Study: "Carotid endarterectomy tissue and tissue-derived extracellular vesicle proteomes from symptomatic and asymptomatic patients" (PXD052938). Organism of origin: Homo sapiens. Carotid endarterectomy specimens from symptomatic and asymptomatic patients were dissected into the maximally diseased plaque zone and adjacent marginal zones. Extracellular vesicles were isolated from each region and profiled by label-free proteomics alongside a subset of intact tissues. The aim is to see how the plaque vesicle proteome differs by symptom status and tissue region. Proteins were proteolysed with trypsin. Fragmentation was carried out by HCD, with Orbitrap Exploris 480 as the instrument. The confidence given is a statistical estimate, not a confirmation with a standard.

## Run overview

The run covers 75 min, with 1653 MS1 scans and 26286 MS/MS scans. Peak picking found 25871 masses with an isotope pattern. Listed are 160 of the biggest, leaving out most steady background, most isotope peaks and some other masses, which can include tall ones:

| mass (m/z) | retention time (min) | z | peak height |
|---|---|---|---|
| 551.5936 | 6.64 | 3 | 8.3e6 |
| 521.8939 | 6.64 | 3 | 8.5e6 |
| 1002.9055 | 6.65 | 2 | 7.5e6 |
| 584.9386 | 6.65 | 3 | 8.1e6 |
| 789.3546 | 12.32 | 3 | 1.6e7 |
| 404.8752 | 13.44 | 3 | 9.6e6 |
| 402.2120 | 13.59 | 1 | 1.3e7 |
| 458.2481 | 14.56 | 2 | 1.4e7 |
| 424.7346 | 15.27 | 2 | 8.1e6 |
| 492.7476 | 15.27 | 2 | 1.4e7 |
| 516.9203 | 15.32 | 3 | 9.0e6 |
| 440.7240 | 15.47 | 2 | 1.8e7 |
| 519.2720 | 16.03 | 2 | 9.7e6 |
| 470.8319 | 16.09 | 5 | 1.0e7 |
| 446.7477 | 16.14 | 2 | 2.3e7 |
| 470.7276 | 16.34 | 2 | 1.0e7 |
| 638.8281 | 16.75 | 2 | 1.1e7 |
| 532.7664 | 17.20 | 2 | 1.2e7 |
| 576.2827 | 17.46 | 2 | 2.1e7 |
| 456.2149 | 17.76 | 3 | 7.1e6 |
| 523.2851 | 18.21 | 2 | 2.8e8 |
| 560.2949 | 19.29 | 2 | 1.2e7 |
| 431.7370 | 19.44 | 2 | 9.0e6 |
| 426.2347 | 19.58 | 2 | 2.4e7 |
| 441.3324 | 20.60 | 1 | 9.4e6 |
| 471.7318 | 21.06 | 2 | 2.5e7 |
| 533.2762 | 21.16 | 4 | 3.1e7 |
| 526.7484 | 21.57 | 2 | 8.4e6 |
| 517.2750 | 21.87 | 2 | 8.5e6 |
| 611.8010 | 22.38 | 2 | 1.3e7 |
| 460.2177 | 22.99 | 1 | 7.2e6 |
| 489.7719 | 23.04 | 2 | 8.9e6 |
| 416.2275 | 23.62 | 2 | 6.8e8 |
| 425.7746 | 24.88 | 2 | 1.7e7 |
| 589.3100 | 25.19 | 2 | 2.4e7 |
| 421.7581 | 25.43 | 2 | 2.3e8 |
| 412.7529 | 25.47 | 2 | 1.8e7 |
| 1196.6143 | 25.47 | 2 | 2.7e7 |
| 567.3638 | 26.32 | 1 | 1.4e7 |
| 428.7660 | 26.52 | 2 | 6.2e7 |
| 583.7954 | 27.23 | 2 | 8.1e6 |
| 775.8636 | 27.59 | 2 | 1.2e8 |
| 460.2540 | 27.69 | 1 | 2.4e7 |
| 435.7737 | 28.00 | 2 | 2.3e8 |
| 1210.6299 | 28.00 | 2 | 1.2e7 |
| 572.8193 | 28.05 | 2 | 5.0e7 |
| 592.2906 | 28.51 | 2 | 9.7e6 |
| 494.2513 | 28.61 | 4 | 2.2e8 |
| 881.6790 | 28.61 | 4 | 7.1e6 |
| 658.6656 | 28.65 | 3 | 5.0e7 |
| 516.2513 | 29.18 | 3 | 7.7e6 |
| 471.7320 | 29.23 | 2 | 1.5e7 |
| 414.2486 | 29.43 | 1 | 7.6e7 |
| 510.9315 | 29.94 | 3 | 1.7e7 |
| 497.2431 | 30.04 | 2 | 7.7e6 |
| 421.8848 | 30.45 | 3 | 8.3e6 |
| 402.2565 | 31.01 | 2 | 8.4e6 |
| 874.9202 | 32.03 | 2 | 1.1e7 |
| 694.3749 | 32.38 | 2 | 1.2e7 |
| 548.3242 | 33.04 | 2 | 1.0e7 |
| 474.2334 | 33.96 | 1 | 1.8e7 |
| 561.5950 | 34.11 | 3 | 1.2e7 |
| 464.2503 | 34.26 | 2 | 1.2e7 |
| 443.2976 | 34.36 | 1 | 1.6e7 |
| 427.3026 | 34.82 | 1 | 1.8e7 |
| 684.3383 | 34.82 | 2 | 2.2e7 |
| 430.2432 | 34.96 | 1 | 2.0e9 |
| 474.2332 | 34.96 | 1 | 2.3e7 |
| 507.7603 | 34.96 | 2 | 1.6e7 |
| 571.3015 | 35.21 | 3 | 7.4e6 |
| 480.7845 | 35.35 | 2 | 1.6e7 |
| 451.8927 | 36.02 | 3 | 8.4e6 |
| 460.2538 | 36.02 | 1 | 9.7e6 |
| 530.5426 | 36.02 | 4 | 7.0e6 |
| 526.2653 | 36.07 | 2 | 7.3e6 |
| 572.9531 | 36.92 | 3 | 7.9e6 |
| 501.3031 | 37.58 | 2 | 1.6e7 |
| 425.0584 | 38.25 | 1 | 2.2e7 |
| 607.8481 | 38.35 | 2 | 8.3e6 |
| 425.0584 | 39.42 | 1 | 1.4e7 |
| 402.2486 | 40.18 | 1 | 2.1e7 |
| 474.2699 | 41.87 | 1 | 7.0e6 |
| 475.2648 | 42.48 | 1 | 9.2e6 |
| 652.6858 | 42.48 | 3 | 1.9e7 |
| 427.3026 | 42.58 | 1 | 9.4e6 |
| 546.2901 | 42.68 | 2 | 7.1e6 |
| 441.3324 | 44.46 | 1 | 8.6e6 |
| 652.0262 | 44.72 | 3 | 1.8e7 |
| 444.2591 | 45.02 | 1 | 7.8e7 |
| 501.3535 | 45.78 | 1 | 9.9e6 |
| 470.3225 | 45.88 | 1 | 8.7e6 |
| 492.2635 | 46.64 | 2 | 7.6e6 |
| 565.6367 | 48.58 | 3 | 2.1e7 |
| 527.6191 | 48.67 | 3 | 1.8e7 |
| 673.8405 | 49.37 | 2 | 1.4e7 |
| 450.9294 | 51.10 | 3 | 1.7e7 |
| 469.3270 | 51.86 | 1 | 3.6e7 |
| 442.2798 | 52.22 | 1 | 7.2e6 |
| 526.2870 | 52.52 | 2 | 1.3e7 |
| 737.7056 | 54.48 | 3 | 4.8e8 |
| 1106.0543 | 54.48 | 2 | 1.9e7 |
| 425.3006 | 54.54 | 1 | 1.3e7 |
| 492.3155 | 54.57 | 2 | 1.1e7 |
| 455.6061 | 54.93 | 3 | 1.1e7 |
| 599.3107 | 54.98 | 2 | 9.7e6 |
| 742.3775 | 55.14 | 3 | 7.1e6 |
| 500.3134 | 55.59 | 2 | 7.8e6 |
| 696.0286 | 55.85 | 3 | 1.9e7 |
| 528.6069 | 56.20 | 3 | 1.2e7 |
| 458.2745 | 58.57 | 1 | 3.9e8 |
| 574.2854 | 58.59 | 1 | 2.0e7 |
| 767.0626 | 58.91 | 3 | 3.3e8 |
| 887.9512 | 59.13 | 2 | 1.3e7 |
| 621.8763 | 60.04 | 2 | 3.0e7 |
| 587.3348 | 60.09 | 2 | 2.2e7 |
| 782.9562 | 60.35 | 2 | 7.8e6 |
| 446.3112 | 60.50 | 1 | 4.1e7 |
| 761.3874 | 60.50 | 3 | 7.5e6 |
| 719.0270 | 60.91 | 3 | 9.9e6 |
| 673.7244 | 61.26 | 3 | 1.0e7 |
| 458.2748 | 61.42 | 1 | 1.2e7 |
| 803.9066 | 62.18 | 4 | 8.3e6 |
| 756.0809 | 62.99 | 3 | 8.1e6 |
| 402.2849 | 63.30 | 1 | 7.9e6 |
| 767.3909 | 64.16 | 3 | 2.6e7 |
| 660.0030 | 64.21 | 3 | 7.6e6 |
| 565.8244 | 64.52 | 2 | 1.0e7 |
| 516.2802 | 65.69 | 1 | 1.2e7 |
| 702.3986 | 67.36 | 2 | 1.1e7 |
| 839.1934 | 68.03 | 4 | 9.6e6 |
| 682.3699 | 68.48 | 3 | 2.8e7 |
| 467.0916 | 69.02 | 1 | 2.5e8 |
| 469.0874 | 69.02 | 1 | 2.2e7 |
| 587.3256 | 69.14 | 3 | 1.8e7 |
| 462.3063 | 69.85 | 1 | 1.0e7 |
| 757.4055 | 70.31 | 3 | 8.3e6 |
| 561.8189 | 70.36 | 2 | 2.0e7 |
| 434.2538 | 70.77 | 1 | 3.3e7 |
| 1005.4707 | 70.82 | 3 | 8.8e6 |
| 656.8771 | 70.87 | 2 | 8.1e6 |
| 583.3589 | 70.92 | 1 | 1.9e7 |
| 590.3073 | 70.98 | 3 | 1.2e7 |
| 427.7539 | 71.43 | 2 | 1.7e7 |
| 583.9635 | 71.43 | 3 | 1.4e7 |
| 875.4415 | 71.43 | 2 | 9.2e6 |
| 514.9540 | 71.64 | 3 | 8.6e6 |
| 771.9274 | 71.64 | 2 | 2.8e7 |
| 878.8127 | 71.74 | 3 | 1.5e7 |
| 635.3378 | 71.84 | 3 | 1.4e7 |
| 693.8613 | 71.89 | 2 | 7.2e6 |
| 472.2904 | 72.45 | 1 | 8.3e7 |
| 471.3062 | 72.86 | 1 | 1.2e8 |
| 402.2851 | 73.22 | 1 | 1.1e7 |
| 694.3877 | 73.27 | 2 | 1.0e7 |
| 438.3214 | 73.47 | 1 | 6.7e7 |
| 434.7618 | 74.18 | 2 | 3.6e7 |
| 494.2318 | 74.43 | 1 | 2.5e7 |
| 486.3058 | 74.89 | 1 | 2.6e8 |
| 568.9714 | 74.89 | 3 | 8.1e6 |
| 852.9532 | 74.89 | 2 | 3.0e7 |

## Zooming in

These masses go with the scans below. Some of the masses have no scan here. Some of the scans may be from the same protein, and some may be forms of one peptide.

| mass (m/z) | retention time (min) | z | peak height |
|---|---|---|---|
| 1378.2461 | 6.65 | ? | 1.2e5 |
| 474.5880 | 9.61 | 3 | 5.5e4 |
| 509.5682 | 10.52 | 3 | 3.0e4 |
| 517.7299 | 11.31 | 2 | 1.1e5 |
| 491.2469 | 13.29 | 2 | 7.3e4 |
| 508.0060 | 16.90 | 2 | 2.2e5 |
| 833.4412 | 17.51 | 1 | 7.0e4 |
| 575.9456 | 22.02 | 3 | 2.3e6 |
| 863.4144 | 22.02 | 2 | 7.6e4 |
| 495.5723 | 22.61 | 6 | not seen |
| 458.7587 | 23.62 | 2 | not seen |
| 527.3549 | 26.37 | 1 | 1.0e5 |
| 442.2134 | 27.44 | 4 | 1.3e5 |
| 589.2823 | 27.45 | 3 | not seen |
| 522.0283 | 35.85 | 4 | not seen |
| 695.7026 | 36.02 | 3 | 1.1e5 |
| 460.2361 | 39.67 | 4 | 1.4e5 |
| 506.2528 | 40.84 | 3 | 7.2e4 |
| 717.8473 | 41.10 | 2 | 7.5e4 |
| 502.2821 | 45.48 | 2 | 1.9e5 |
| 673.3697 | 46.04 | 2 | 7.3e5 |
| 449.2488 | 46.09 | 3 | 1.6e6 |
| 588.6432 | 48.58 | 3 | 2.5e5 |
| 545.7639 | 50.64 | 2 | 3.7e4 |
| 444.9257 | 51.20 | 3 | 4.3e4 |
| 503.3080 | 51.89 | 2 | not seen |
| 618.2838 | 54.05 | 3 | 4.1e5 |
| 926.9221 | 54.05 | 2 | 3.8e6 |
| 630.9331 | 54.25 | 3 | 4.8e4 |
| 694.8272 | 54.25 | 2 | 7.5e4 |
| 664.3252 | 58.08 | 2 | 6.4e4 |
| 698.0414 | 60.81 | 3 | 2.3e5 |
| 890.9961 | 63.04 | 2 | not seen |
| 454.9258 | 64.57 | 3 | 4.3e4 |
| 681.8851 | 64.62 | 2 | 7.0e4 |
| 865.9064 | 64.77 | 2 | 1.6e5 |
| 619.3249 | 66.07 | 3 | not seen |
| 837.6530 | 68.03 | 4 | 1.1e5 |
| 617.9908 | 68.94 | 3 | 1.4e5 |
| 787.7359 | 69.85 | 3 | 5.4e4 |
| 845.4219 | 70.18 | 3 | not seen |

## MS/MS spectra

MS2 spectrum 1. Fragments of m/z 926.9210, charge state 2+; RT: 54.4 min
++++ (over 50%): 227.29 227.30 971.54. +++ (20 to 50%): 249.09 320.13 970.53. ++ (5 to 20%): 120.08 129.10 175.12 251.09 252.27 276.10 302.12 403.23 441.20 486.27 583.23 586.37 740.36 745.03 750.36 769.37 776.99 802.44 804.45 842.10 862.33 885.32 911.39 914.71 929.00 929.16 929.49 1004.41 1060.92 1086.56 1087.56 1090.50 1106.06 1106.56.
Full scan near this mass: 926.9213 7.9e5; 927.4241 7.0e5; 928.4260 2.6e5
Identified fragments: 175.12 (y1 +R) | 586.37 (y5) | 802.44 (y7 +TD) | 970.53 (y9 +PA) | 249.09 (b2 +M[+15.9949]T) | 320.13 (b3 +A) | 302.12 (b3-H2O) | 120.08 (imm F)
Interpretation: M[+15.9949]TAFDADDPATDNALLR
Posterior probability: 90%

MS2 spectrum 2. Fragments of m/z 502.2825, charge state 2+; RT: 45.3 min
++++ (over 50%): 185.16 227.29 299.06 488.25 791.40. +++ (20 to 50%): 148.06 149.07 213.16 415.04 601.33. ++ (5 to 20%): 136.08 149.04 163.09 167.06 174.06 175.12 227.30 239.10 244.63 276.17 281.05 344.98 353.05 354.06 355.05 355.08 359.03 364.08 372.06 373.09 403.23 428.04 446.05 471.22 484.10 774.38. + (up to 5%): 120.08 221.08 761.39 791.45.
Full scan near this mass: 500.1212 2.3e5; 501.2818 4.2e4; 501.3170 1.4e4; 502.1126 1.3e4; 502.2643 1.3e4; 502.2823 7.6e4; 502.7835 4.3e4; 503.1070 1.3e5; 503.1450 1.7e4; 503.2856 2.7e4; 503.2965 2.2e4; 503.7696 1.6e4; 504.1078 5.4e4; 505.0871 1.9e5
Identified fragments: 175.12 (y1 +R) | 488.25 (y4 +PSE) | 244.63 (y4++) | 601.33 (y5 +I) | 791.40 (y6 +W[+3.9949]) | 213.16 (b2 +LV) | 403.23 (b3 +W[+3.9949]) | 471.22 (y4-NH3) | 774.38 (y6-NH3) | 185.16 (a2)
Interpretation: LVW[+3.9949]IPSER
Posterior probability: 90%

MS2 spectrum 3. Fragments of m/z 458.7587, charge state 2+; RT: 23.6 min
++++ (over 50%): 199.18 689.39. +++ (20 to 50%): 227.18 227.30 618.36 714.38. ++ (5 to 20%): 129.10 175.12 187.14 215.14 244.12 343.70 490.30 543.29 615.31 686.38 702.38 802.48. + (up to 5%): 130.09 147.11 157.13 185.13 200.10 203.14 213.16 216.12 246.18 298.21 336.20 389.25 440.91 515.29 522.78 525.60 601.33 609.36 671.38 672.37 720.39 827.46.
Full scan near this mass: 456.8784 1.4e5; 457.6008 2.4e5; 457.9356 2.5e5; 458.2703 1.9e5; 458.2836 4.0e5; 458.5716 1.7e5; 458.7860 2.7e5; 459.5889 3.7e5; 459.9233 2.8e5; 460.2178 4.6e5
Identified fragments: 203.14 (y2 +IA) | 702.38 (y6) | 215.14 (b2 +TL) | 615.31 (b5 +DRE) | 714.38 (b6 +V) | 827.46 (b7 +I) | 185.13 (y2-H2O) | 187.14 (a2) | 686.38 (a6)
Interpretation: TLDREVIA
Posterior probability: 60%

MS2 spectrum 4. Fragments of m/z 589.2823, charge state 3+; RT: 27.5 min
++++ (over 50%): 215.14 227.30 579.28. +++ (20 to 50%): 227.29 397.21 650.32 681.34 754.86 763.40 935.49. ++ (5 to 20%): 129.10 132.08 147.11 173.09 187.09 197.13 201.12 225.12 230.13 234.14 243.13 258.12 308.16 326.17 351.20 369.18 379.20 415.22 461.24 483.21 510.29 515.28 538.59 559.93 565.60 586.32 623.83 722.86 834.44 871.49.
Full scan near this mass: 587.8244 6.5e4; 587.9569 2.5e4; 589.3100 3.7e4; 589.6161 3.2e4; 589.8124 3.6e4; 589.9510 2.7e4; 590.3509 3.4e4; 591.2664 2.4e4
Identified fragments: 147.11 (y1 +K) | 234.14 (y2 +S) | 623.83 (y11++) | 681.34 (y12++ +D) | 754.86 (y13++ +M[+15.9949]) | 565.60 (y14+++ +W) | 258.12 (b2 +AW) | 129.10 (y1-H2O) | 586.32 (y10-H2O++) | 722.86 (y13-CH4SO++) | 230.13 (a2)
Interpretation: AWM[+15.9949]DGSHRDIFVTSK
Posterior probability: 90%

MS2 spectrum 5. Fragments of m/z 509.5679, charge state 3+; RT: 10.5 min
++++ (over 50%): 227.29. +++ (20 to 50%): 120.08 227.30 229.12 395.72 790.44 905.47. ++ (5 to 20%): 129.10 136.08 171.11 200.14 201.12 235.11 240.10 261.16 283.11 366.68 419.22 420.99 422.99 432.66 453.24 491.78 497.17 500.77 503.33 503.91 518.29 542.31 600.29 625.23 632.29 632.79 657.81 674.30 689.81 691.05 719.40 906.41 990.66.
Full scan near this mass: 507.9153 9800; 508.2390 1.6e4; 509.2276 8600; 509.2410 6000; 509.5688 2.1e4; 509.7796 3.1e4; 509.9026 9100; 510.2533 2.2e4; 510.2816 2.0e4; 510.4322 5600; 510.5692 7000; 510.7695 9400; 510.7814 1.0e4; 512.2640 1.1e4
Identified fragments: 261.16 (y2 +NK) | 419.22 (y4 +GT) | 518.29 (y5 +V) | 497.17 (b4) | 625.23 (b5 +Q) | 129.10 (y1-H2O) | 283.11 (a2) | 136.08 (imm Y)
Interpretation: M[+15.9949]YDAQQQQVGTNK
Posterior probability: 90%

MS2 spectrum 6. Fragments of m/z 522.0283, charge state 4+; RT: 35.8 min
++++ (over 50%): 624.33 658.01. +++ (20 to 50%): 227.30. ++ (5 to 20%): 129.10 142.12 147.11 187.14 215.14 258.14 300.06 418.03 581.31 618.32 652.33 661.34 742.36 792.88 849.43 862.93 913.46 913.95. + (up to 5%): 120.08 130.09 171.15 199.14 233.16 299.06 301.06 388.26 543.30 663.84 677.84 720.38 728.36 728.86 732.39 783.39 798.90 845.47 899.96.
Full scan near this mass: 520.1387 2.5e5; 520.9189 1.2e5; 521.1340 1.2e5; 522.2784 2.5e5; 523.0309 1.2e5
Identified fragments: 147.11 (y1 +K) | 388.26 (y3 +LQ) | 581.31 (y14+++) | 624.33 (y15+++ +E) | 658.01 (y16+++ +T) | 215.14 (b2 +LT) | 663.84 (b11++) | 720.38 (b12++ +L) | 849.43 (b14++ +EE) | 129.10 (y1-H2O) | 130.09 (y1-NH3) | 258.14 (y2-NH3) | 187.14 (a2)
Interpretation: LTEDREQIRQGLEELQK
Posterior probability: 90%

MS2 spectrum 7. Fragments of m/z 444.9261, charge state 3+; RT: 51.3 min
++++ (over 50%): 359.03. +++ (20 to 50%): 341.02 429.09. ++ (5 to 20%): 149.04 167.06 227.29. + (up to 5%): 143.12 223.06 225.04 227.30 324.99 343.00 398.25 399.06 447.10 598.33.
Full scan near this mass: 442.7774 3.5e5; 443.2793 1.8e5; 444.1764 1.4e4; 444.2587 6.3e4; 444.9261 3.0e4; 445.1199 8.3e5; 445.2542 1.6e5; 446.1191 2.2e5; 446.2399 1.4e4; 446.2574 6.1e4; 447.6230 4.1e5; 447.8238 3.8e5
Identified fragments: 398.25 (b3 +QRL) | 598.33 (b5 +AE)
Interpretation: QRLAEVALAYAK
Posterior probability: 60%

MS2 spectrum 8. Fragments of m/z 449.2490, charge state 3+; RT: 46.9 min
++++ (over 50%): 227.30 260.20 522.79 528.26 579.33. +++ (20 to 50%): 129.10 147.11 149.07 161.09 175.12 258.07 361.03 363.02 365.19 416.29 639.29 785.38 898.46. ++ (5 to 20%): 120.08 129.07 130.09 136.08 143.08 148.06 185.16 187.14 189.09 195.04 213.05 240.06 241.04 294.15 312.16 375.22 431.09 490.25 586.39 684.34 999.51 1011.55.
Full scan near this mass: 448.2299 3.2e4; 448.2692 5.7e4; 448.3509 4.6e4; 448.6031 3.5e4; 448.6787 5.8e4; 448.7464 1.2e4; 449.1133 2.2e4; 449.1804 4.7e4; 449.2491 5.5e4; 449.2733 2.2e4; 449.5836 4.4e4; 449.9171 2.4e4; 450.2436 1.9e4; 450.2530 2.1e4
Identified fragments: 147.11 (y1 +K) | 260.20 (y2 +L) | 375.22 (y3 +D) | 490.25 (y4 +D) | 522.79 (y9++) | 579.33 (y10++ +I) | 189.09 (b2 +ST) | 129.10 (y1-H2O) | 130.09 (y1-NH3) | 161.09 (a2)
Interpretation: STIGRDLIDDLK
Posterior probability: 99%

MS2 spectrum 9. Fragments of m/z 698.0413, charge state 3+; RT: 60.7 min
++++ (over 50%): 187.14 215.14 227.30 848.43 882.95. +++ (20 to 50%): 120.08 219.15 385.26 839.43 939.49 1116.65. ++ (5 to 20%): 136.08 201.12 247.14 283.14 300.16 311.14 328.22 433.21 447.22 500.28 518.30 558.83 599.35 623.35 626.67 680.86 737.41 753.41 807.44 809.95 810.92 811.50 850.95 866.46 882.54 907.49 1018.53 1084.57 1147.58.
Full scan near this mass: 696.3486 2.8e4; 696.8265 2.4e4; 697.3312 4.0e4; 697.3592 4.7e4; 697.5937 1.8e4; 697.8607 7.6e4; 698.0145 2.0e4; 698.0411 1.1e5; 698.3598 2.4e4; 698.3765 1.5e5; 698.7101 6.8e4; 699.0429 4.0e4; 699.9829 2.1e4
Identified fragments: 385.26 (y3 +PLR) | 500.28 (y4 +D) | 599.35 (y5 +V) | 811.50 (y7 +IV) | 882.54 (y8 +A) | 1116.65 (y10 +PH) | 558.83 (y10++) | 623.35 (y11++ +E) | 680.86 (y12++ +D) | 737.41 (y13++ +I) | 810.92 (y14++ +M[+15.9949]) | 839.43 (y15++ +G) | 882.95 (y16++ +S) | 939.49 (y17++ +I) | 626.67 (y17+++) | 215.14 (b2 +TL) | 328.22 (b3 +I) | 807.44 (y15-CH4SO++) | 850.95 (y16-CH4SO++) | 907.49 (y17-CH4SO++) | 187.14 (a2) | 201.12 (int IS)
Interpretation: TLISGM[+15.9949]IDEPHAIVVDPLR
Posterior probability: 99%

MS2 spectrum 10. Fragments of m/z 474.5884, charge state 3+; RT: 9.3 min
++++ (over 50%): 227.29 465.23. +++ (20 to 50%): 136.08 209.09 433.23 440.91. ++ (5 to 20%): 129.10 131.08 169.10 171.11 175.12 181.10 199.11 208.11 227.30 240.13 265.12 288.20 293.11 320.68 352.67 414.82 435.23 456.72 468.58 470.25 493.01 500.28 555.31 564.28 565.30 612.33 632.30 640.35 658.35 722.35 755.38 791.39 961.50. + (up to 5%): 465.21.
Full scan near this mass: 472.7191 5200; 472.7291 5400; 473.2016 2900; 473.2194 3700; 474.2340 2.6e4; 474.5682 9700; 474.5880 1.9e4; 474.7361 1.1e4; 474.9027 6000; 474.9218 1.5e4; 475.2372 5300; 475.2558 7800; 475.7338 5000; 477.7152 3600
Identified fragments: 640.35 (y5) | 320.68 (y5++) | 755.38 (y6 +D) | 470.25 (y8++ +AI) | 555.31 (y10++ +GL) | 612.33 (y11++ +N) | 440.91 (y12+++ +P) | 199.11 (b2 +TP) | 129.10 (y1-H2O) | 181.10 (b2-H2O) | 171.11 (a2) | 468.58 (parent-H2O+++)
Interpretation: TPNGLAIDHRAEK
Posterior probability: 90%

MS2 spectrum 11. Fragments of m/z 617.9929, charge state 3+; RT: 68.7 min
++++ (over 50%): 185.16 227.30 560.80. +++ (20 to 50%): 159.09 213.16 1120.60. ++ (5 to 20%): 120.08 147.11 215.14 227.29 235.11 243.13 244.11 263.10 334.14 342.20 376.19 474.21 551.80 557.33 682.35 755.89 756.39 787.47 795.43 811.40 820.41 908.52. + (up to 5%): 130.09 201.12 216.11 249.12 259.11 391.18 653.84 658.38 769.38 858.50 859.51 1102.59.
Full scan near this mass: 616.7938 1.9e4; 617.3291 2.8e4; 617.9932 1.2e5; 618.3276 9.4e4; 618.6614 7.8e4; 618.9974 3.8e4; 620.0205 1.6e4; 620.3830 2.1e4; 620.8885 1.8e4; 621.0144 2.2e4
Identified fragments: 147.11 (y1 +K) | 557.33 (y5) | 658.38 (y6 +T) | 795.43 (y7 +H) | 908.52 (y8 +L) | 1120.60 (y10 +PD) | 560.80 (y10++) | 653.84 (y11++ +W) | 682.35 (y12++ +G) | 755.89 (y13++ +F) | 820.41 (y14++ +E) | 213.16 (b2 +VL) | 342.20 (b3 +E) | 130.09 (y1-NH3) | 1102.59 (y10-H2O) | 551.80 (y10-H2O++) | 185.16 (a2) | 215.14 (int LE-CO) | 216.11 (int GW-CO) | 243.13 (int LE) | 244.11 (int GW) | 334.14 (int EFG) | 391.18 (int FGW) | 120.08 (imm F) | 159.09 (imm W) | 756.39 (y13++ iso1)
Interpretation: VLEFGWPDLHTPALEK
Posterior probability: 99%

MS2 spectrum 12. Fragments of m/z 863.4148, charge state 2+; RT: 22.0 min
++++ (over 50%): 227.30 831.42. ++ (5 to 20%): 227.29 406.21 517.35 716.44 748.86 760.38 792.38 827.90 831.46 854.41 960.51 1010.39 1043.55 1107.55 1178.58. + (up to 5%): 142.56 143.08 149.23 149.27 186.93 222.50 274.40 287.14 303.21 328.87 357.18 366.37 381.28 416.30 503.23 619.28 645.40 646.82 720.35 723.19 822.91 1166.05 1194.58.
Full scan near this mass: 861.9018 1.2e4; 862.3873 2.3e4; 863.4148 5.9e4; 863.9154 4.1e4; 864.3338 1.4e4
Identified fragments: 303.21 (y2 +RK) | 416.30 (y3 +L) | 517.35 (y4 +T) | 645.40 (y5 +Q) | 716.44 (y6 +A) | 831.46 (y7 +D) | 960.51 (y8 +E) | 1107.55 (y9 +M[+15.9949]) | 1178.58 (y10 +A) | 646.82 (y11++ +N) | 720.35 (y12++ +F) | 748.86 (y13++ +G) | 792.38 (y14++ +S) | 827.90 (y15++ +A) | 143.08 (b2 +AA) | 287.14 (b4 +SG) | 619.28 (b7 +FNA) | 1010.39 (b10 +M[+15.9949]ED) | 1043.55 (y9-CH4SO) | 760.38 (y14-CH4SO++) | 831.42 (parent-CH4SO++) | 854.41 (parent-H2O++)
Interpretation: AASGFNAM[+15.9949]EDAQTLRK
Posterior probability: 99%

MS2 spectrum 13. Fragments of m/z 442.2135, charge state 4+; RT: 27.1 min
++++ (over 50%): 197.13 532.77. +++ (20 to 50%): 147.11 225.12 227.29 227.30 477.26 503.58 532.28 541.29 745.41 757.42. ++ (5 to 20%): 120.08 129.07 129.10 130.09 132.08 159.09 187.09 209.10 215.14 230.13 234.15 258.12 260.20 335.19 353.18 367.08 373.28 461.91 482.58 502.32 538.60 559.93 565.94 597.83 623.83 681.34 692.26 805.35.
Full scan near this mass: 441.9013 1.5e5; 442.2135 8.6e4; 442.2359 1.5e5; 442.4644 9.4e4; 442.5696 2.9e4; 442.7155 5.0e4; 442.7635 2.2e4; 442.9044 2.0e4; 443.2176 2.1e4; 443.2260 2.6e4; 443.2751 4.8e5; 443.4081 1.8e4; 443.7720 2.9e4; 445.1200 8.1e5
The same neutral mass as scan 4, in a different charge state and at about the same time. The peaks in common include scan 4's b2, y1, y2, y11++ and y12++.
Identified fragments: 147.11 (y1 +K) | 234.15 (y2 +S) | 335.19 (y3 +T) | 623.83 (y11++) | 681.34 (y12++ +D) | 503.58 (y13+++ +M[+15.9949]) | 258.12 (b2 +AW) | 129.10 (y1-H2O) | 130.09 (y1-NH3) | 230.13 (a2) | 120.08 (imm F)
Interpretation: AWM[+15.9949]DGSHRDIFVTSK
Posterior probability: 90%

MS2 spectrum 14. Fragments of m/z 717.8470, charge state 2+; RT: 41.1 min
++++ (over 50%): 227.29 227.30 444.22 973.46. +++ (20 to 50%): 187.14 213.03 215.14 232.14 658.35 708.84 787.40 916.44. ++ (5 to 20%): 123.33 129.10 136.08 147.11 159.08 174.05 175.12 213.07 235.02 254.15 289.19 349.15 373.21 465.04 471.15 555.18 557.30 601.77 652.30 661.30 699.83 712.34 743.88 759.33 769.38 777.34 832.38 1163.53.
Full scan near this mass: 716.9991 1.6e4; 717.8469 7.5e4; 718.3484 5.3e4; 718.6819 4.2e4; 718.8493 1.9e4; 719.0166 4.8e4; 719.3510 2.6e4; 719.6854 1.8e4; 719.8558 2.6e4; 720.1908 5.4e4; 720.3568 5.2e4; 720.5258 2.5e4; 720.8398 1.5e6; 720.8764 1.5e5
Identified fragments: 175.12 (y1 +R) | 232.14 (y2 +G) | 444.22 (y4 +PD) | 557.30 (y5 +L) | 658.35 (y6 +T) | 787.40 (y7 +E) | 916.44 (y8 +E) | 973.46 (y9 +G) | 1163.53 (y10 +W[+3.9949]) | 661.30 (y12++ +TG) | 215.14 (b2 +IT) | 777.34 (b7) | 769.38 (y7-H2O) | 601.77 (y11-H2O++) | 652.30 (y12-H2O++) | 254.15 (b3-H2O) | 759.33 (b7-H2O) | 187.14 (a2) | 708.84 (parent-H2O++) | 159.08 (int TG) | 349.15 (int TGW[+3.9949])
Interpretation: ITGW[+3.9949]GEETLPDGR
Posterior probability: 90%

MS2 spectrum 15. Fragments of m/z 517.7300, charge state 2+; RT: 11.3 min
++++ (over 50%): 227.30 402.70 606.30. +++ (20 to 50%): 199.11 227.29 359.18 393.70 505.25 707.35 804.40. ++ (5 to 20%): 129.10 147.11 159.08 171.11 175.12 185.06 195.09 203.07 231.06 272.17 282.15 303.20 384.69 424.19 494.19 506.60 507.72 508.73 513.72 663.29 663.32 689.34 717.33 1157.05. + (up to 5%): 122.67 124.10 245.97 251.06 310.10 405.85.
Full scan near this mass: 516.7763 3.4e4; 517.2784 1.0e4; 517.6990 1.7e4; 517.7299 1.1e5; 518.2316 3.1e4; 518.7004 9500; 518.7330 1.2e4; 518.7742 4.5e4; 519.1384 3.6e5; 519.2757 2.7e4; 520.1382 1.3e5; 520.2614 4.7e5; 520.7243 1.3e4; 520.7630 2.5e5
Identified fragments: 175.12 (y1 +R) | 505.25 (y4 +GAW[+15.9949]) | 606.30 (y5 +T) | 707.35 (y6 +T) | 804.40 (y7 +P) | 402.70 (y7++) | 231.06 (b2 +DD) | 359.18 (y2-H2O) | 689.34 (y6-H2O) | 393.70 (y7-H2O++) | 310.10 (b3-H2O) | 203.07 (a2) | 508.73 (parent-H2O++) | 159.08 (int TG) | 171.11 (int PT-CO) | 199.11 (int PT)
Interpretation: DDPTTGAW[+15.9949]R
Posterior probability: 70%

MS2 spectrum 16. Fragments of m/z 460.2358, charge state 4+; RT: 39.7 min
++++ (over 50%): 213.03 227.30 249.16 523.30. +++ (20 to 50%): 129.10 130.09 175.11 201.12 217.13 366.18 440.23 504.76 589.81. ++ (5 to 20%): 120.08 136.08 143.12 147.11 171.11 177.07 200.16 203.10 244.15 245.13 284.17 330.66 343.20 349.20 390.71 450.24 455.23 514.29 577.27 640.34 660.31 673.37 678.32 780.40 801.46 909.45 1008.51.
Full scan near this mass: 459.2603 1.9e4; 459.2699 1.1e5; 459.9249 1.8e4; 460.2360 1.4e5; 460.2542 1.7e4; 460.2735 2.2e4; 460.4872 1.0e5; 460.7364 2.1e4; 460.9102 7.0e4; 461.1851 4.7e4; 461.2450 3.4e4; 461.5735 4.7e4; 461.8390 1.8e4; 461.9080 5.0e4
Identified fragments: 147.11 (y1 +K) | 284.17 (y2 +H) | 673.37 (y5 +FEI) | 801.46 (y6 +K) | 523.30 (y8++ +PF) | 349.20 (y8+++) | 366.18 (b3 +DLH) | 577.27 (b5 +PN) | 678.32 (b6 +T) | 129.10 (y1-H2O) | 130.09 (y1-NH3) | 514.29 (y8-H2O++) | 660.31 (b6-H2O) | 330.66 (b6-H2O++) | 201.12 (a2) | 120.08 (imm F)
Interpretation: DLHPNTDPFKFEIHK
Posterior probability: 99%

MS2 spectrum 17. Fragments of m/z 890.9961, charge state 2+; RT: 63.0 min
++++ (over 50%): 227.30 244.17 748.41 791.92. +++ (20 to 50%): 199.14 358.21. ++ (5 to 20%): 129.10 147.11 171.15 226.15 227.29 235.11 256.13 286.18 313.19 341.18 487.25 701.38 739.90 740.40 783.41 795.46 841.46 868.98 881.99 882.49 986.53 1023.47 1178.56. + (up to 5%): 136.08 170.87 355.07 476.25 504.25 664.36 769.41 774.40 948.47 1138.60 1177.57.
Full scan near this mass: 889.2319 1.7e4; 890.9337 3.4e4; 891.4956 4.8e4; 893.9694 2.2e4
Identified fragments: 147.11 (y1 +K) | 244.17 (y2 +P) | 358.21 (y3 +N) | 487.25 (y4 +E) | 701.38 (y6 +TL) | 986.53 (y8 +RE) | 664.36 (y11++ +LLD) | 748.41 (y13++ +PA) | 791.92 (y14++ +S) | 841.46 (y15++ +V) | 199.14 (b2 +VV) | 286.18 (b3 +S) | 795.46 (b8) | 769.41 (b14++) | 129.10 (y1-H2O) | 226.15 (y2-H2O) | 341.18 (y3-NH3) | 739.90 (y13-NH3++) | 783.41 (y14-NH3++) | 171.15 (a2) | 881.99 (parent-H2O++) | 882.49 (parent-NH3++) | 256.13 (int SPA) | 740.40 (y13-NH3++ iso1)
Interpretation: VVSPALLDRETLENPK
Posterior probability: 99%

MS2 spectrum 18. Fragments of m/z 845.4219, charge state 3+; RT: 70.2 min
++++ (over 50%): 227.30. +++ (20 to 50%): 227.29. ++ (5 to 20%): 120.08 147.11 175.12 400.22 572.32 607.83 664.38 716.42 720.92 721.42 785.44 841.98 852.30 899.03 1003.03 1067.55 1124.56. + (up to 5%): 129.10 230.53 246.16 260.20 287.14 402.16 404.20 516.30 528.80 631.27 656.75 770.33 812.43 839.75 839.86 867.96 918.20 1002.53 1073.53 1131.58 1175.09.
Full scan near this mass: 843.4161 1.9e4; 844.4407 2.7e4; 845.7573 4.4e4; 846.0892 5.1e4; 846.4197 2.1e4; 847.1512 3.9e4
Identified fragments: 175.12 (y1 +R) | 400.22 (y6++) | 528.80 (y8++ +RT) | 572.32 (y9++ +S) | 607.83 (y10++ +A) | 664.38 (y11++ +L) | 720.92 (y12++ +I) | 785.44 (y13++ +E) | 841.98 (y14++ +I) | 1002.53 (y17++ +GC[+47.9847]L) | 1124.56 (y19++ +DE) | 1175.09 (y20++ +T) | 287.14 (b4) | 402.16 (b5 +D) | 852.30 (b9) | 839.75 (parent-NH3+++) | 721.42 (y12++ iso1) | 1003.03 (y17++ iso1)
Interpretation: GAGTDEGC[+47.9847]LIEILASRTPEEIRR
Posterior probability: 85%

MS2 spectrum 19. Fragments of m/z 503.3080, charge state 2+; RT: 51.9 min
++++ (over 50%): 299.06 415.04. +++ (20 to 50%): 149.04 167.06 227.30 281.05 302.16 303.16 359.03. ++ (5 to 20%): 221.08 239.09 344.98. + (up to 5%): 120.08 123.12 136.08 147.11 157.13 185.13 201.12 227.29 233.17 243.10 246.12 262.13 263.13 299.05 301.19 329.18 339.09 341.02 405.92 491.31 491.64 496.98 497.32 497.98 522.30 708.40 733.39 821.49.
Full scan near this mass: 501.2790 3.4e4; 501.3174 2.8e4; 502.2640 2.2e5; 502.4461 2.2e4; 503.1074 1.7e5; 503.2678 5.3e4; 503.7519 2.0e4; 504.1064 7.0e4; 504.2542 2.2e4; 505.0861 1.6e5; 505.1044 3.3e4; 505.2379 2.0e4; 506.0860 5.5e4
Identified fragments: 522.30 (y4) | 708.40 (y6 +SV) | 821.49 (y7 +I) | 185.13 (b2 +AI) | 157.13 (a2) | 136.08 (imm Y)
Interpretation: AIISVLAYR
Posterior probability: 45%

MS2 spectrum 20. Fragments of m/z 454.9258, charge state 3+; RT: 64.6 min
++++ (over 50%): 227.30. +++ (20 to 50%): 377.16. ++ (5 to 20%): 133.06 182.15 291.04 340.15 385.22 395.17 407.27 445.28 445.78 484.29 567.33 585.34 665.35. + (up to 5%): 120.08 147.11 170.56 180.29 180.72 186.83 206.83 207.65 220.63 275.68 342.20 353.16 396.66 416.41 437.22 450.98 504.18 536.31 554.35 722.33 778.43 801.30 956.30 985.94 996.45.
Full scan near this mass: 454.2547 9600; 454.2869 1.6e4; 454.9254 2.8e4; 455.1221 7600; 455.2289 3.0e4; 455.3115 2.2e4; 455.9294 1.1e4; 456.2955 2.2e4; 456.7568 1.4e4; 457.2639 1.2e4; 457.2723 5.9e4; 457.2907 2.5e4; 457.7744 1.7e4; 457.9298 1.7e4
Identified fragments: 147.11 (y1 +K) | 407.27 (y3 +FL) | 536.31 (y4 +E) | 665.35 (y5 +E) | 778.43 (y6 +L) | 385.22 (b3 +DRL) | 484.29 (b4 +V) | 585.34 (b5 +T) | 567.33 (b5-H2O) | 120.08 (imm F)
Interpretation: DRLVTLEEFLK
Posterior probability: 99%

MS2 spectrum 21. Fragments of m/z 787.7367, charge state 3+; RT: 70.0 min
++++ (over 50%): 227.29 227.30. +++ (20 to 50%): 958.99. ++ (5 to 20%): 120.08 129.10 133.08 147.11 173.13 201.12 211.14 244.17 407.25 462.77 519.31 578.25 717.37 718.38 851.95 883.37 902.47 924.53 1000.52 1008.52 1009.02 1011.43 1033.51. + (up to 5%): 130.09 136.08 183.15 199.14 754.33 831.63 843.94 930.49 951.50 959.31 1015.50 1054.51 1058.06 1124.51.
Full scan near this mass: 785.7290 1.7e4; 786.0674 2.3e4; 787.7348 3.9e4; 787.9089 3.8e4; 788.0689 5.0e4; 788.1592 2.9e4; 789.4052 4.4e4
Identified fragments: 147.11 (y1 +K) | 754.33 (y6) | 883.37 (y7 +E) | 1011.43 (y8 +Q) | 1124.51 (y9 +L) | 199.14 (b2 +VV) | 924.53 (b8) | 462.77 (b8++) | 519.31 (b9++ +I) | 129.10 (y1-H2O) | 130.09 (y1-NH3) | 120.08 (imm F)
Interpretation: VVRELQAQIAELQEDFESEK
Posterior probability: 90%

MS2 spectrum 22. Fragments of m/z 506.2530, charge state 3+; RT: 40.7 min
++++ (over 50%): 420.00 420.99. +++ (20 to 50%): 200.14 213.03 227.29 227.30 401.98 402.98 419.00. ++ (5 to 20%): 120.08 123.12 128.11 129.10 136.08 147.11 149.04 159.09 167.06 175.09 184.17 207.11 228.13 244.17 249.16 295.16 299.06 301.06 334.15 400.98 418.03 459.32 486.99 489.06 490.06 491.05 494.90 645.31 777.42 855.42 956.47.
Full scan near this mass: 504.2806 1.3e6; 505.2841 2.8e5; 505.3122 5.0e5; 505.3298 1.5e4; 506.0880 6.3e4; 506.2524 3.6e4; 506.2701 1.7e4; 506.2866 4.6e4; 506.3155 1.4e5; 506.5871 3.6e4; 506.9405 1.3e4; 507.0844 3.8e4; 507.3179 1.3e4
Identified fragments: 147.11 (y1 +K) | 855.42 (y7) | 956.47 (y8 +T) | 645.31 (y10++ +FW) | 228.13 (b2 +NL) | 129.10 (y1-H2O) | 200.14 (a2) | 120.08 (imm F) | 136.08 (imm Y) | 159.09 (imm W)
Interpretation: NLFWTSYDTNKK
Posterior probability: 90%

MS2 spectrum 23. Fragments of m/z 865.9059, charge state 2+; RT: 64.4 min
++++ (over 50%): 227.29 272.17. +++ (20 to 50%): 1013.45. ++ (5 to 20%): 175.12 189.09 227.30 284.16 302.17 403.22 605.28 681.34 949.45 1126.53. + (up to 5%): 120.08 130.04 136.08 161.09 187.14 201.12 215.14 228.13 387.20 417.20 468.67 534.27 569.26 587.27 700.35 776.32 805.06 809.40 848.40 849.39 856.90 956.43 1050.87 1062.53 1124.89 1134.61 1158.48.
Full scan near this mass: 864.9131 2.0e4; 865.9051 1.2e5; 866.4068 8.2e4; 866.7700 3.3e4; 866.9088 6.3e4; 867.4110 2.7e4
Identified fragments: 175.12 (y1 +R) | 272.17 (y2 +P) | 387.20 (y3 +D) | 534.27 (y4 +F) | 681.34 (y5 +F) | 809.40 (y6 +Q) | 956.43 (y7 +M[+15.9949]) | 1013.45 (y8 +G) | 1126.53 (y9 +I) | 189.09 (b2 +TS) | 302.17 (b3 +I) | 403.22 (b4 +T) | 605.28 (b6 +SD) | 949.45 (y8-CH4SO) | 1062.53 (y9-CH4SO) | 284.16 (b3-H2O) | 587.27 (b6-H2O) | 700.35 (b7-H2O) | 161.09 (a2) | 856.90 (parent-H2O++) | 187.14 (int IT-CO) | 201.12 (int SI) | 215.14 (int IT) | 417.20 (int ITSD) | 120.08 (imm F)
Interpretation: TSITSDIGM[+15.9949]QFFDPR
Posterior probability: 99%

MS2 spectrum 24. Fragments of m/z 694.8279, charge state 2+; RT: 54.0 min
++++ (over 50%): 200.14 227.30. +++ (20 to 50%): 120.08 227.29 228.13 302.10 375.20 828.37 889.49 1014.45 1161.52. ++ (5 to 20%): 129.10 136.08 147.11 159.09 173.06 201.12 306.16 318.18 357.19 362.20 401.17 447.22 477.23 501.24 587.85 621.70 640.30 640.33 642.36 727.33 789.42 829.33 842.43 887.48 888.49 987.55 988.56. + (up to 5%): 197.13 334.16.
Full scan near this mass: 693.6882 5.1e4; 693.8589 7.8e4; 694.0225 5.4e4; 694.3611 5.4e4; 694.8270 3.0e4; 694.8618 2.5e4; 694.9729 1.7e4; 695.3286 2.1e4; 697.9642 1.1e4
Relative to scan 22, the neutral mass is about 128.10 Da lighter. Recurring here: scan 22's b2 and y1. Shifted by that mass: scan 22's y7 to 727.33 (y6 here), y8 to 828.37 (y7 here).
Identified fragments: 147.11 (y1 +K) | 362.20 (y3 +TN) | 477.23 (y4 +D) | 640.30 (y5 +Y) | 727.33 (y6 +S) | 828.37 (y7 +T) | 1014.45 (y8 +W) | 1161.52 (y9 +F) | 228.13 (b2 +NL) | 375.20 (b3 +F) | 129.10 (y1-H2O) | 357.19 (b3-H2O) | 200.14 (a2) | 306.16 (int FW-CO) | 334.16 (int FW) | 120.08 (imm F) | 136.08 (imm Y) | 159.09 (imm W)
Interpretation: NLFWTSYDTNK
Posterior probability: 99%

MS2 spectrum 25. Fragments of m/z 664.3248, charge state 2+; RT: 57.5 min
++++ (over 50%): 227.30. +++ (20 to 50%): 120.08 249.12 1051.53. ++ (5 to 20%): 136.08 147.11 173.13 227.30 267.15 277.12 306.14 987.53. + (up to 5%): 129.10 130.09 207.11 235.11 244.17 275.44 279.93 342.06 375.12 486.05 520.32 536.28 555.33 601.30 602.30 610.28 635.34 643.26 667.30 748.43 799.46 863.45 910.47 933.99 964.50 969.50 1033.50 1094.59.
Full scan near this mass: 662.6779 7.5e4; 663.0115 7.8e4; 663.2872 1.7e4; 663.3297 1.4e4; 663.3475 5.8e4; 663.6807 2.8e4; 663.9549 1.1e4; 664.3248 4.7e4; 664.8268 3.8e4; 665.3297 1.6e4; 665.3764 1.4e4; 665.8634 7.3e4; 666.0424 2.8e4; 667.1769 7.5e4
Identified fragments: 147.11 (y1 +K) | 520.32 (y4 +M[+15.9949]LI) | 635.34 (y5 +D) | 748.43 (y6 +L) | 863.45 (y7 +D) | 964.50 (y8 +T) | 1051.53 (y9 +S) | 277.12 (b2 +FE) | 129.10 (y1-H2O) | 130.09 (y1-NH3) | 799.46 (y7-CH4SO) | 987.53 (y9-CH4SO) | 249.12 (a2) | 120.08 (imm F)
Interpretation: FESTDLDM[+15.9949]LIK
Posterior probability: 99%

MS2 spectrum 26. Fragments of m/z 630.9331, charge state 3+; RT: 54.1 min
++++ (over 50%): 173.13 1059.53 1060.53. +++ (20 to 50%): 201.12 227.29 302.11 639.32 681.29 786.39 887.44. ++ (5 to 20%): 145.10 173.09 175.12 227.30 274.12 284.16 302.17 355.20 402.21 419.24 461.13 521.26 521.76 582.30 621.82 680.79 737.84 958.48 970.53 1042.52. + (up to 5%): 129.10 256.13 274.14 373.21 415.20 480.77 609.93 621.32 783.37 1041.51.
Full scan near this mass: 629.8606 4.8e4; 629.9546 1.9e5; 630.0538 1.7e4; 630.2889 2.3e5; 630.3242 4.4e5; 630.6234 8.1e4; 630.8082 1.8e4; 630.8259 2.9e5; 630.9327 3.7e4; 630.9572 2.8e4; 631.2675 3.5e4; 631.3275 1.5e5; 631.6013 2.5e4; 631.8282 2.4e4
Identified fragments: 175.12 (y1 +R) | 970.53 (y9) | 256.13 (b3-CH4SO) | 302.11 (b3-H2O)
Interpretation: M[+15.9949]TAFDADDPATDNALLR and a calcium ion in place of two protons (+37.947 Da), position not fixed by the fragments
Posterior probability: 35%

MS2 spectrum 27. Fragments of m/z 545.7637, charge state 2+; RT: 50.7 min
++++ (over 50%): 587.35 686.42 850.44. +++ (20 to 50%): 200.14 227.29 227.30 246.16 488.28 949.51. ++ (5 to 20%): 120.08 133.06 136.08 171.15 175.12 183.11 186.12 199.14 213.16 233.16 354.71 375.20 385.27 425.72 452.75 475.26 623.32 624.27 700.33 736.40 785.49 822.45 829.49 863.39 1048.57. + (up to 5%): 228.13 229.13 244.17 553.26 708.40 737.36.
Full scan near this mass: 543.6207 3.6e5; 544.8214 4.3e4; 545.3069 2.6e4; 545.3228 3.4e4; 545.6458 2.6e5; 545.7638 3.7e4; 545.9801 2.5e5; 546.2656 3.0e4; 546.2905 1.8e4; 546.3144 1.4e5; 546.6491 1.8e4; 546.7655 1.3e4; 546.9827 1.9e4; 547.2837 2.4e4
Identified fragments: 553.26 (y4) | 700.33 (y5 +F) | 863.39 (y6 +Y) | 228.13 (b2 +NL) | 200.14 (a2) | 120.08 (imm F) | 136.08 (imm Y)
Interpretation: NLYFTDW[+3.9949]K
Posterior probability: 35%

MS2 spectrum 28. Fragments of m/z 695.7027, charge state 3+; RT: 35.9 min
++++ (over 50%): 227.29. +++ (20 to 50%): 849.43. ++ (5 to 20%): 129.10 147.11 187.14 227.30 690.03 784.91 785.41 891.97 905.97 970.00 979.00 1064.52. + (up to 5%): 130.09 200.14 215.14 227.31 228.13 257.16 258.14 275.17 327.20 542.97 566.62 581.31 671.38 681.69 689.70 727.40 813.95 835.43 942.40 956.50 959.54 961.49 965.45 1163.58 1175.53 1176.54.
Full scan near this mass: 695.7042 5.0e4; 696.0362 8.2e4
Same neutral mass as scan 6, in a different charge state and at about the same time. The peaks in common include scan 6's b2, b14++, y1 and y14+++.
Identified fragments: 147.11 (y1 +K) | 275.17 (y2 +Q) | 671.38 (y11++) | 813.95 (y13++ +RE) | 581.31 (y14+++ +D) | 215.14 (b2 +LT) | 784.91 (b13++) | 849.43 (b14++ +E) | 905.97 (b15++ +L) | 970.00 (b16++ +Q) | 129.10 (y1-H2O) | 130.09 (y1-NH3) | 257.16 (y2-H2O) | 258.14 (y2-NH3) | 961.49 (b16-NH3++) | 187.14 (a2) | 689.70 (parent-H2O+++) | 690.03 (parent-NH3+++) | 785.41 (b13++ iso1)
Interpretation: LTEDREQIRQGLEELQK
Posterior probability: 90%

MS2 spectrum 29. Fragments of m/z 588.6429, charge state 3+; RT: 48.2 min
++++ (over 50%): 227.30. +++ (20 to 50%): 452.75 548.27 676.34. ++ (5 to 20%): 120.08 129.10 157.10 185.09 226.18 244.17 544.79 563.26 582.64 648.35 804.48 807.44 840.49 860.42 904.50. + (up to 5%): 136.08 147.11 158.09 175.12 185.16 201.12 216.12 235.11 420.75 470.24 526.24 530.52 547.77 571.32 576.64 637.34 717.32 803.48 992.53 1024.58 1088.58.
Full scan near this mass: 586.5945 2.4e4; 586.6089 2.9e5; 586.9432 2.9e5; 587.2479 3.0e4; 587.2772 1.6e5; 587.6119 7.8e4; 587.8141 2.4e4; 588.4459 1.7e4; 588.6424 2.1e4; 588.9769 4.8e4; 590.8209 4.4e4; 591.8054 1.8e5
Identified fragments: 147.11 (y1 +K) | 244.17 (y2 +P) | 637.34 (y5 +M[+15.9949]VF) | 807.44 (y7 +GL) | 904.50 (y8 +P) | 452.75 (y8++) | 1088.58 (y10 +PS) | 544.79 (y10++) | 563.26 (b4) | 676.34 (b5 +I) | 860.42 (b7 +PS) | 129.10 (y1-H2O) | 840.49 (y8-CH4SO) | 420.75 (y8-CH4SO++) | 1024.58 (y10-CH4SO) | 470.24 (b8-H2O++) | 648.35 (a5) | 582.64 (parent-H2O+++) | 157.10 (int PS-CO) | 185.09 (int PS) | 120.08 (imm F) | 136.08 (imm Y)
Interpretation: YRDQIPSPGLM[+15.9949]VFPK
Posterior probability: 98%

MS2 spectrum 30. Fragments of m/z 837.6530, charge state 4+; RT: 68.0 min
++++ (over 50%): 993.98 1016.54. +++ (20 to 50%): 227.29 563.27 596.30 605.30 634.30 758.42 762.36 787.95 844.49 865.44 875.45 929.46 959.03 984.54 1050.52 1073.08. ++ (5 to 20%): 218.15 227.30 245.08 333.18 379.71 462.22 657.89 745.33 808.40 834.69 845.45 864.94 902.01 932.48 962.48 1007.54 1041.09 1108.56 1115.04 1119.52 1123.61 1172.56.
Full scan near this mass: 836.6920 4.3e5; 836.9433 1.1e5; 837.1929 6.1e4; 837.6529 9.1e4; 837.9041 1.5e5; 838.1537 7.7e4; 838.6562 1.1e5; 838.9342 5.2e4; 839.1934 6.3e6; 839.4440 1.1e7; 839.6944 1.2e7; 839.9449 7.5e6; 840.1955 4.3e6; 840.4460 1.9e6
Identified fragments: 218.15 (y2 +AK) | 333.18 (y3 +D) | 462.22 (y4 +E) | 563.27 (y5 +T) | 634.30 (y6 +A) | 762.36 (y7 +Q) | 875.45 (y8 +L) | 1119.52 (y10 +DE) | 808.40 (b13++) | 864.94 (b14++ +L) | 929.46 (b15++ +E) | 993.98 (b16++ +E) | 1050.52 (b17++ +L) | 1115.04 (b18++ +E) | 1172.56 (b19++ +D) | 745.33 (y7-NH3) | 865.44 (b14++ iso1)
Interpretation: RALEQQVEEM[+15.9949]RTQLEELEDELQATEDAK
Posterior probability: 99%

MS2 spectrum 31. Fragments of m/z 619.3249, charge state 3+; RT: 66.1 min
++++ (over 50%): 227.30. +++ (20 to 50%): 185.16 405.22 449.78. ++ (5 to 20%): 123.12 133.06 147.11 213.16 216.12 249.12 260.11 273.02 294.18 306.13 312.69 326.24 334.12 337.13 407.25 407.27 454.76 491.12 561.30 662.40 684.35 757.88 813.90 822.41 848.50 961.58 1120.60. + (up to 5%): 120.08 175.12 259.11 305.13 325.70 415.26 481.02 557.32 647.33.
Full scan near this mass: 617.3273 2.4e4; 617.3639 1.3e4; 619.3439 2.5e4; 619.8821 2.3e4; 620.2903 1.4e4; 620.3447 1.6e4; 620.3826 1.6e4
Identified fragments: 147.11 (y1 +K) | 557.32 (y5) | 454.76 (y8++ +LHT) | 1120.60 (y10 +PD) | 684.35 (y12++ +GW[+3.9949]) | 757.88 (y13++ +F) | 822.41 (y14++ +E) | 213.16 (b2 +VL) | 647.33 (y11-NH3++) | 185.16 (a2) | 120.08 (imm F)
Interpretation: VLEFGW[+3.9949]PDLHTPALEK
Posterior probability: 40%

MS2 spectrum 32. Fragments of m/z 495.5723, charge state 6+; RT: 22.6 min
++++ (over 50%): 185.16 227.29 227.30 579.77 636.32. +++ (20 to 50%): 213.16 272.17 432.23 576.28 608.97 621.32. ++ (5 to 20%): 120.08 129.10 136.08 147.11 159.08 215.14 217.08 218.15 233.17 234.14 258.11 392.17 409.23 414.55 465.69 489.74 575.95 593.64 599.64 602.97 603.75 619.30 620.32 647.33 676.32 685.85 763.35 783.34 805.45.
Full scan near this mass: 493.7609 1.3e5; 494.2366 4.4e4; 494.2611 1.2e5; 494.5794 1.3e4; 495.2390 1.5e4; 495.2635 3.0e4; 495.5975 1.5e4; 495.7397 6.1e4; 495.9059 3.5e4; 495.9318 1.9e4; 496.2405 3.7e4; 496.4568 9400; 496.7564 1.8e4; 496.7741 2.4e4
Identified fragments: 272.17 (y2 +PR) | 409.23 (y3 +H) | 783.34 (y7) | 392.17 (y7++) | 465.69 (y8++ +M[+15.9949]) | 575.95 (b15+++) | 608.97 (b16+++ +V) | 120.08 (imm F)
Interpretation: HTVDQTRPGAFERETVITM[+15.9949]SGDDHPR
Posterior probability: 60%

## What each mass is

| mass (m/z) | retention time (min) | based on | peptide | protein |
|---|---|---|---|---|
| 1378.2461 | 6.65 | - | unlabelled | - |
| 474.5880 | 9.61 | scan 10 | TPNGLAIDHRAEK | LRP1 |
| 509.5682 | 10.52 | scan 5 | M[+15.9949]YDAQQQQVGTNK | LRP1 |
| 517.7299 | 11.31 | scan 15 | DDPTTGAW[+15.9949]R (uncertain) | CDH13, if the peptide is right |
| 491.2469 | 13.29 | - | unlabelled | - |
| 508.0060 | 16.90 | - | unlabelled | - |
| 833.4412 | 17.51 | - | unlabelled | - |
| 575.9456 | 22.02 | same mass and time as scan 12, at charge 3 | AASGFNAM[+15.9949]EDAQTLRK | ANXA4 |
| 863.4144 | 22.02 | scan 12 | AASGFNAM[+15.9949]EDAQTLRK | ANXA4 |
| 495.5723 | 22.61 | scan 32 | HTVDQTRPGAFERETVITM[+15.9949]SGDDHPR (uncertain) | LRP1, if the peptide is right |
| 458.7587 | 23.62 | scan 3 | TLDREVIA (uncertain) | CDH13, if the peptide is right |
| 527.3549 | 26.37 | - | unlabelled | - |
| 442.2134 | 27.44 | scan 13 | AWM[+15.9949]DGSHRDIFVTSK | LRP1 |
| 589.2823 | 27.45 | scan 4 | AWM[+15.9949]DGSHRDIFVTSK | LRP1 |
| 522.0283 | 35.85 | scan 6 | LTEDREQIRQGLEELQK | ANTXR1 |
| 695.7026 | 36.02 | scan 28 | LTEDREQIRQGLEELQK | ANTXR1 |
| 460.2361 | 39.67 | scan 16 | DLHPNTDPFKFEIHK | CDH13 |
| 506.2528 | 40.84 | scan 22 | NLFWTSYDTNKK | LRP1 |
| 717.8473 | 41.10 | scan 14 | ITGW[+3.9949]GEETLPDGR | TINAGL1 |
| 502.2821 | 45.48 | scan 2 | LVW[+3.9949]IPSER | MYH10 |
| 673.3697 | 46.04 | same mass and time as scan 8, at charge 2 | STIGRDLIDDLK | ANXA4 |
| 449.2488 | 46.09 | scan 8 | STIGRDLIDDLK | ANXA4 |
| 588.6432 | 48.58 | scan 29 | YRDQIPSPGLM[+15.9949]VFPK | ATP1B3 |
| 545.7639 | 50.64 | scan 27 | NLYFTDW[+3.9949]K (only a guess) | NID1, if the peptide is right |
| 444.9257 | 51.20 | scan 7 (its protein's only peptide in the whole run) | QRLAEVALAYAK (uncertain) | ALAD, if the peptide is right (rests on one peptide) |
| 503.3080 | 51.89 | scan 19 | AIISVLAYR (only a guess) | ANXA4, if the peptide is right |
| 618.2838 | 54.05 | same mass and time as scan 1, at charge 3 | M[+15.9949]TAFDADDPATDNALLR | CDH13 |
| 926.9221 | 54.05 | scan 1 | M[+15.9949]TAFDADDPATDNALLR | CDH13 |
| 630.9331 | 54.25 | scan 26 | M[+15.9949]TAFDADDPATDNALLR, carrying a calcium ion in place of two protons (+37.947 Da) at an undetermined site (only a guess) | CDH13, if the peptide is right |
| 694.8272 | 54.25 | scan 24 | NLFWTSYDTNK | LRP1 |
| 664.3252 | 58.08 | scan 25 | FESTDLDM[+15.9949]LIK | NUCB2 |
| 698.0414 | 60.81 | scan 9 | TLISGM[+15.9949]IDEPHAIVVDPLR | LRP1 |
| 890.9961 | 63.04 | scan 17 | VVSPALLDRETLENPK | CDH13 |
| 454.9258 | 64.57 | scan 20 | DRLVTLEEFLK | NUCB2 |
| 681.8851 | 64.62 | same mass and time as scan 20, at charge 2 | DRLVTLEEFLK | NUCB2 |
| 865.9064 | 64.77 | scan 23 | TSITSDIGM[+15.9949]QFFDPR | SGCB |
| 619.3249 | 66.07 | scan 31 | VLEFGW[+3.9949]PDLHTPALEK (only a guess) | TNS1, if the peptide is right |
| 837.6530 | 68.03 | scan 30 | RALEQQVEEM[+15.9949]RTQLEELEDELQATEDAK | MYH10 |
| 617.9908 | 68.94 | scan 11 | VLEFGWPDLHTPALEK | TNS1 |
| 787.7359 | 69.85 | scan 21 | VVRELQAQIAELQEDFESEK | MYH10 |
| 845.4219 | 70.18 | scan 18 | GAGTDEGC[+47.9847]LIEILASRTPEEIRR | ANXA4 |

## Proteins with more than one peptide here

- Scans 1, 16 and 17: 3 peptides of Cadherin-13 (CDH13, P55290). These scans cover residues 267-283, 311-326 and 610-624 of its 713 residues. Scans 3, 15 and 26 may belong here too.
- Scans 2, 21 and 30: 3 peptides of Myosin-10 (MYH10, P35580). These scans cover residues 35-42, 1112-1131 and 1535-1562 of its 1976 residues.
- Scans 4, 5, 9, 10, 13, 22 and 24: 6 peptides of Prolow-density lipoprotein receptor-related protein 1 (LRP1, Q07954). These scans cover residues 682-696, 794-806, 1671-1682, 2378-2390 and 3994-4012 of its 4544 residues. Scan 32 may belong here too.
- Scans 8, 12 and 18: 3 peptides of Annexin A4 (ANXA4, P09525). These scans cover residues 10-25, 58-69 and 101-123 of its 319 residues. Scan 19 may belong here too.
- Scans 20 and 25: 2 peptides of Nucleobindin-2 (NUCB2, P80303). These scans cover residues 150-160 and 310-320 of its 420 residues.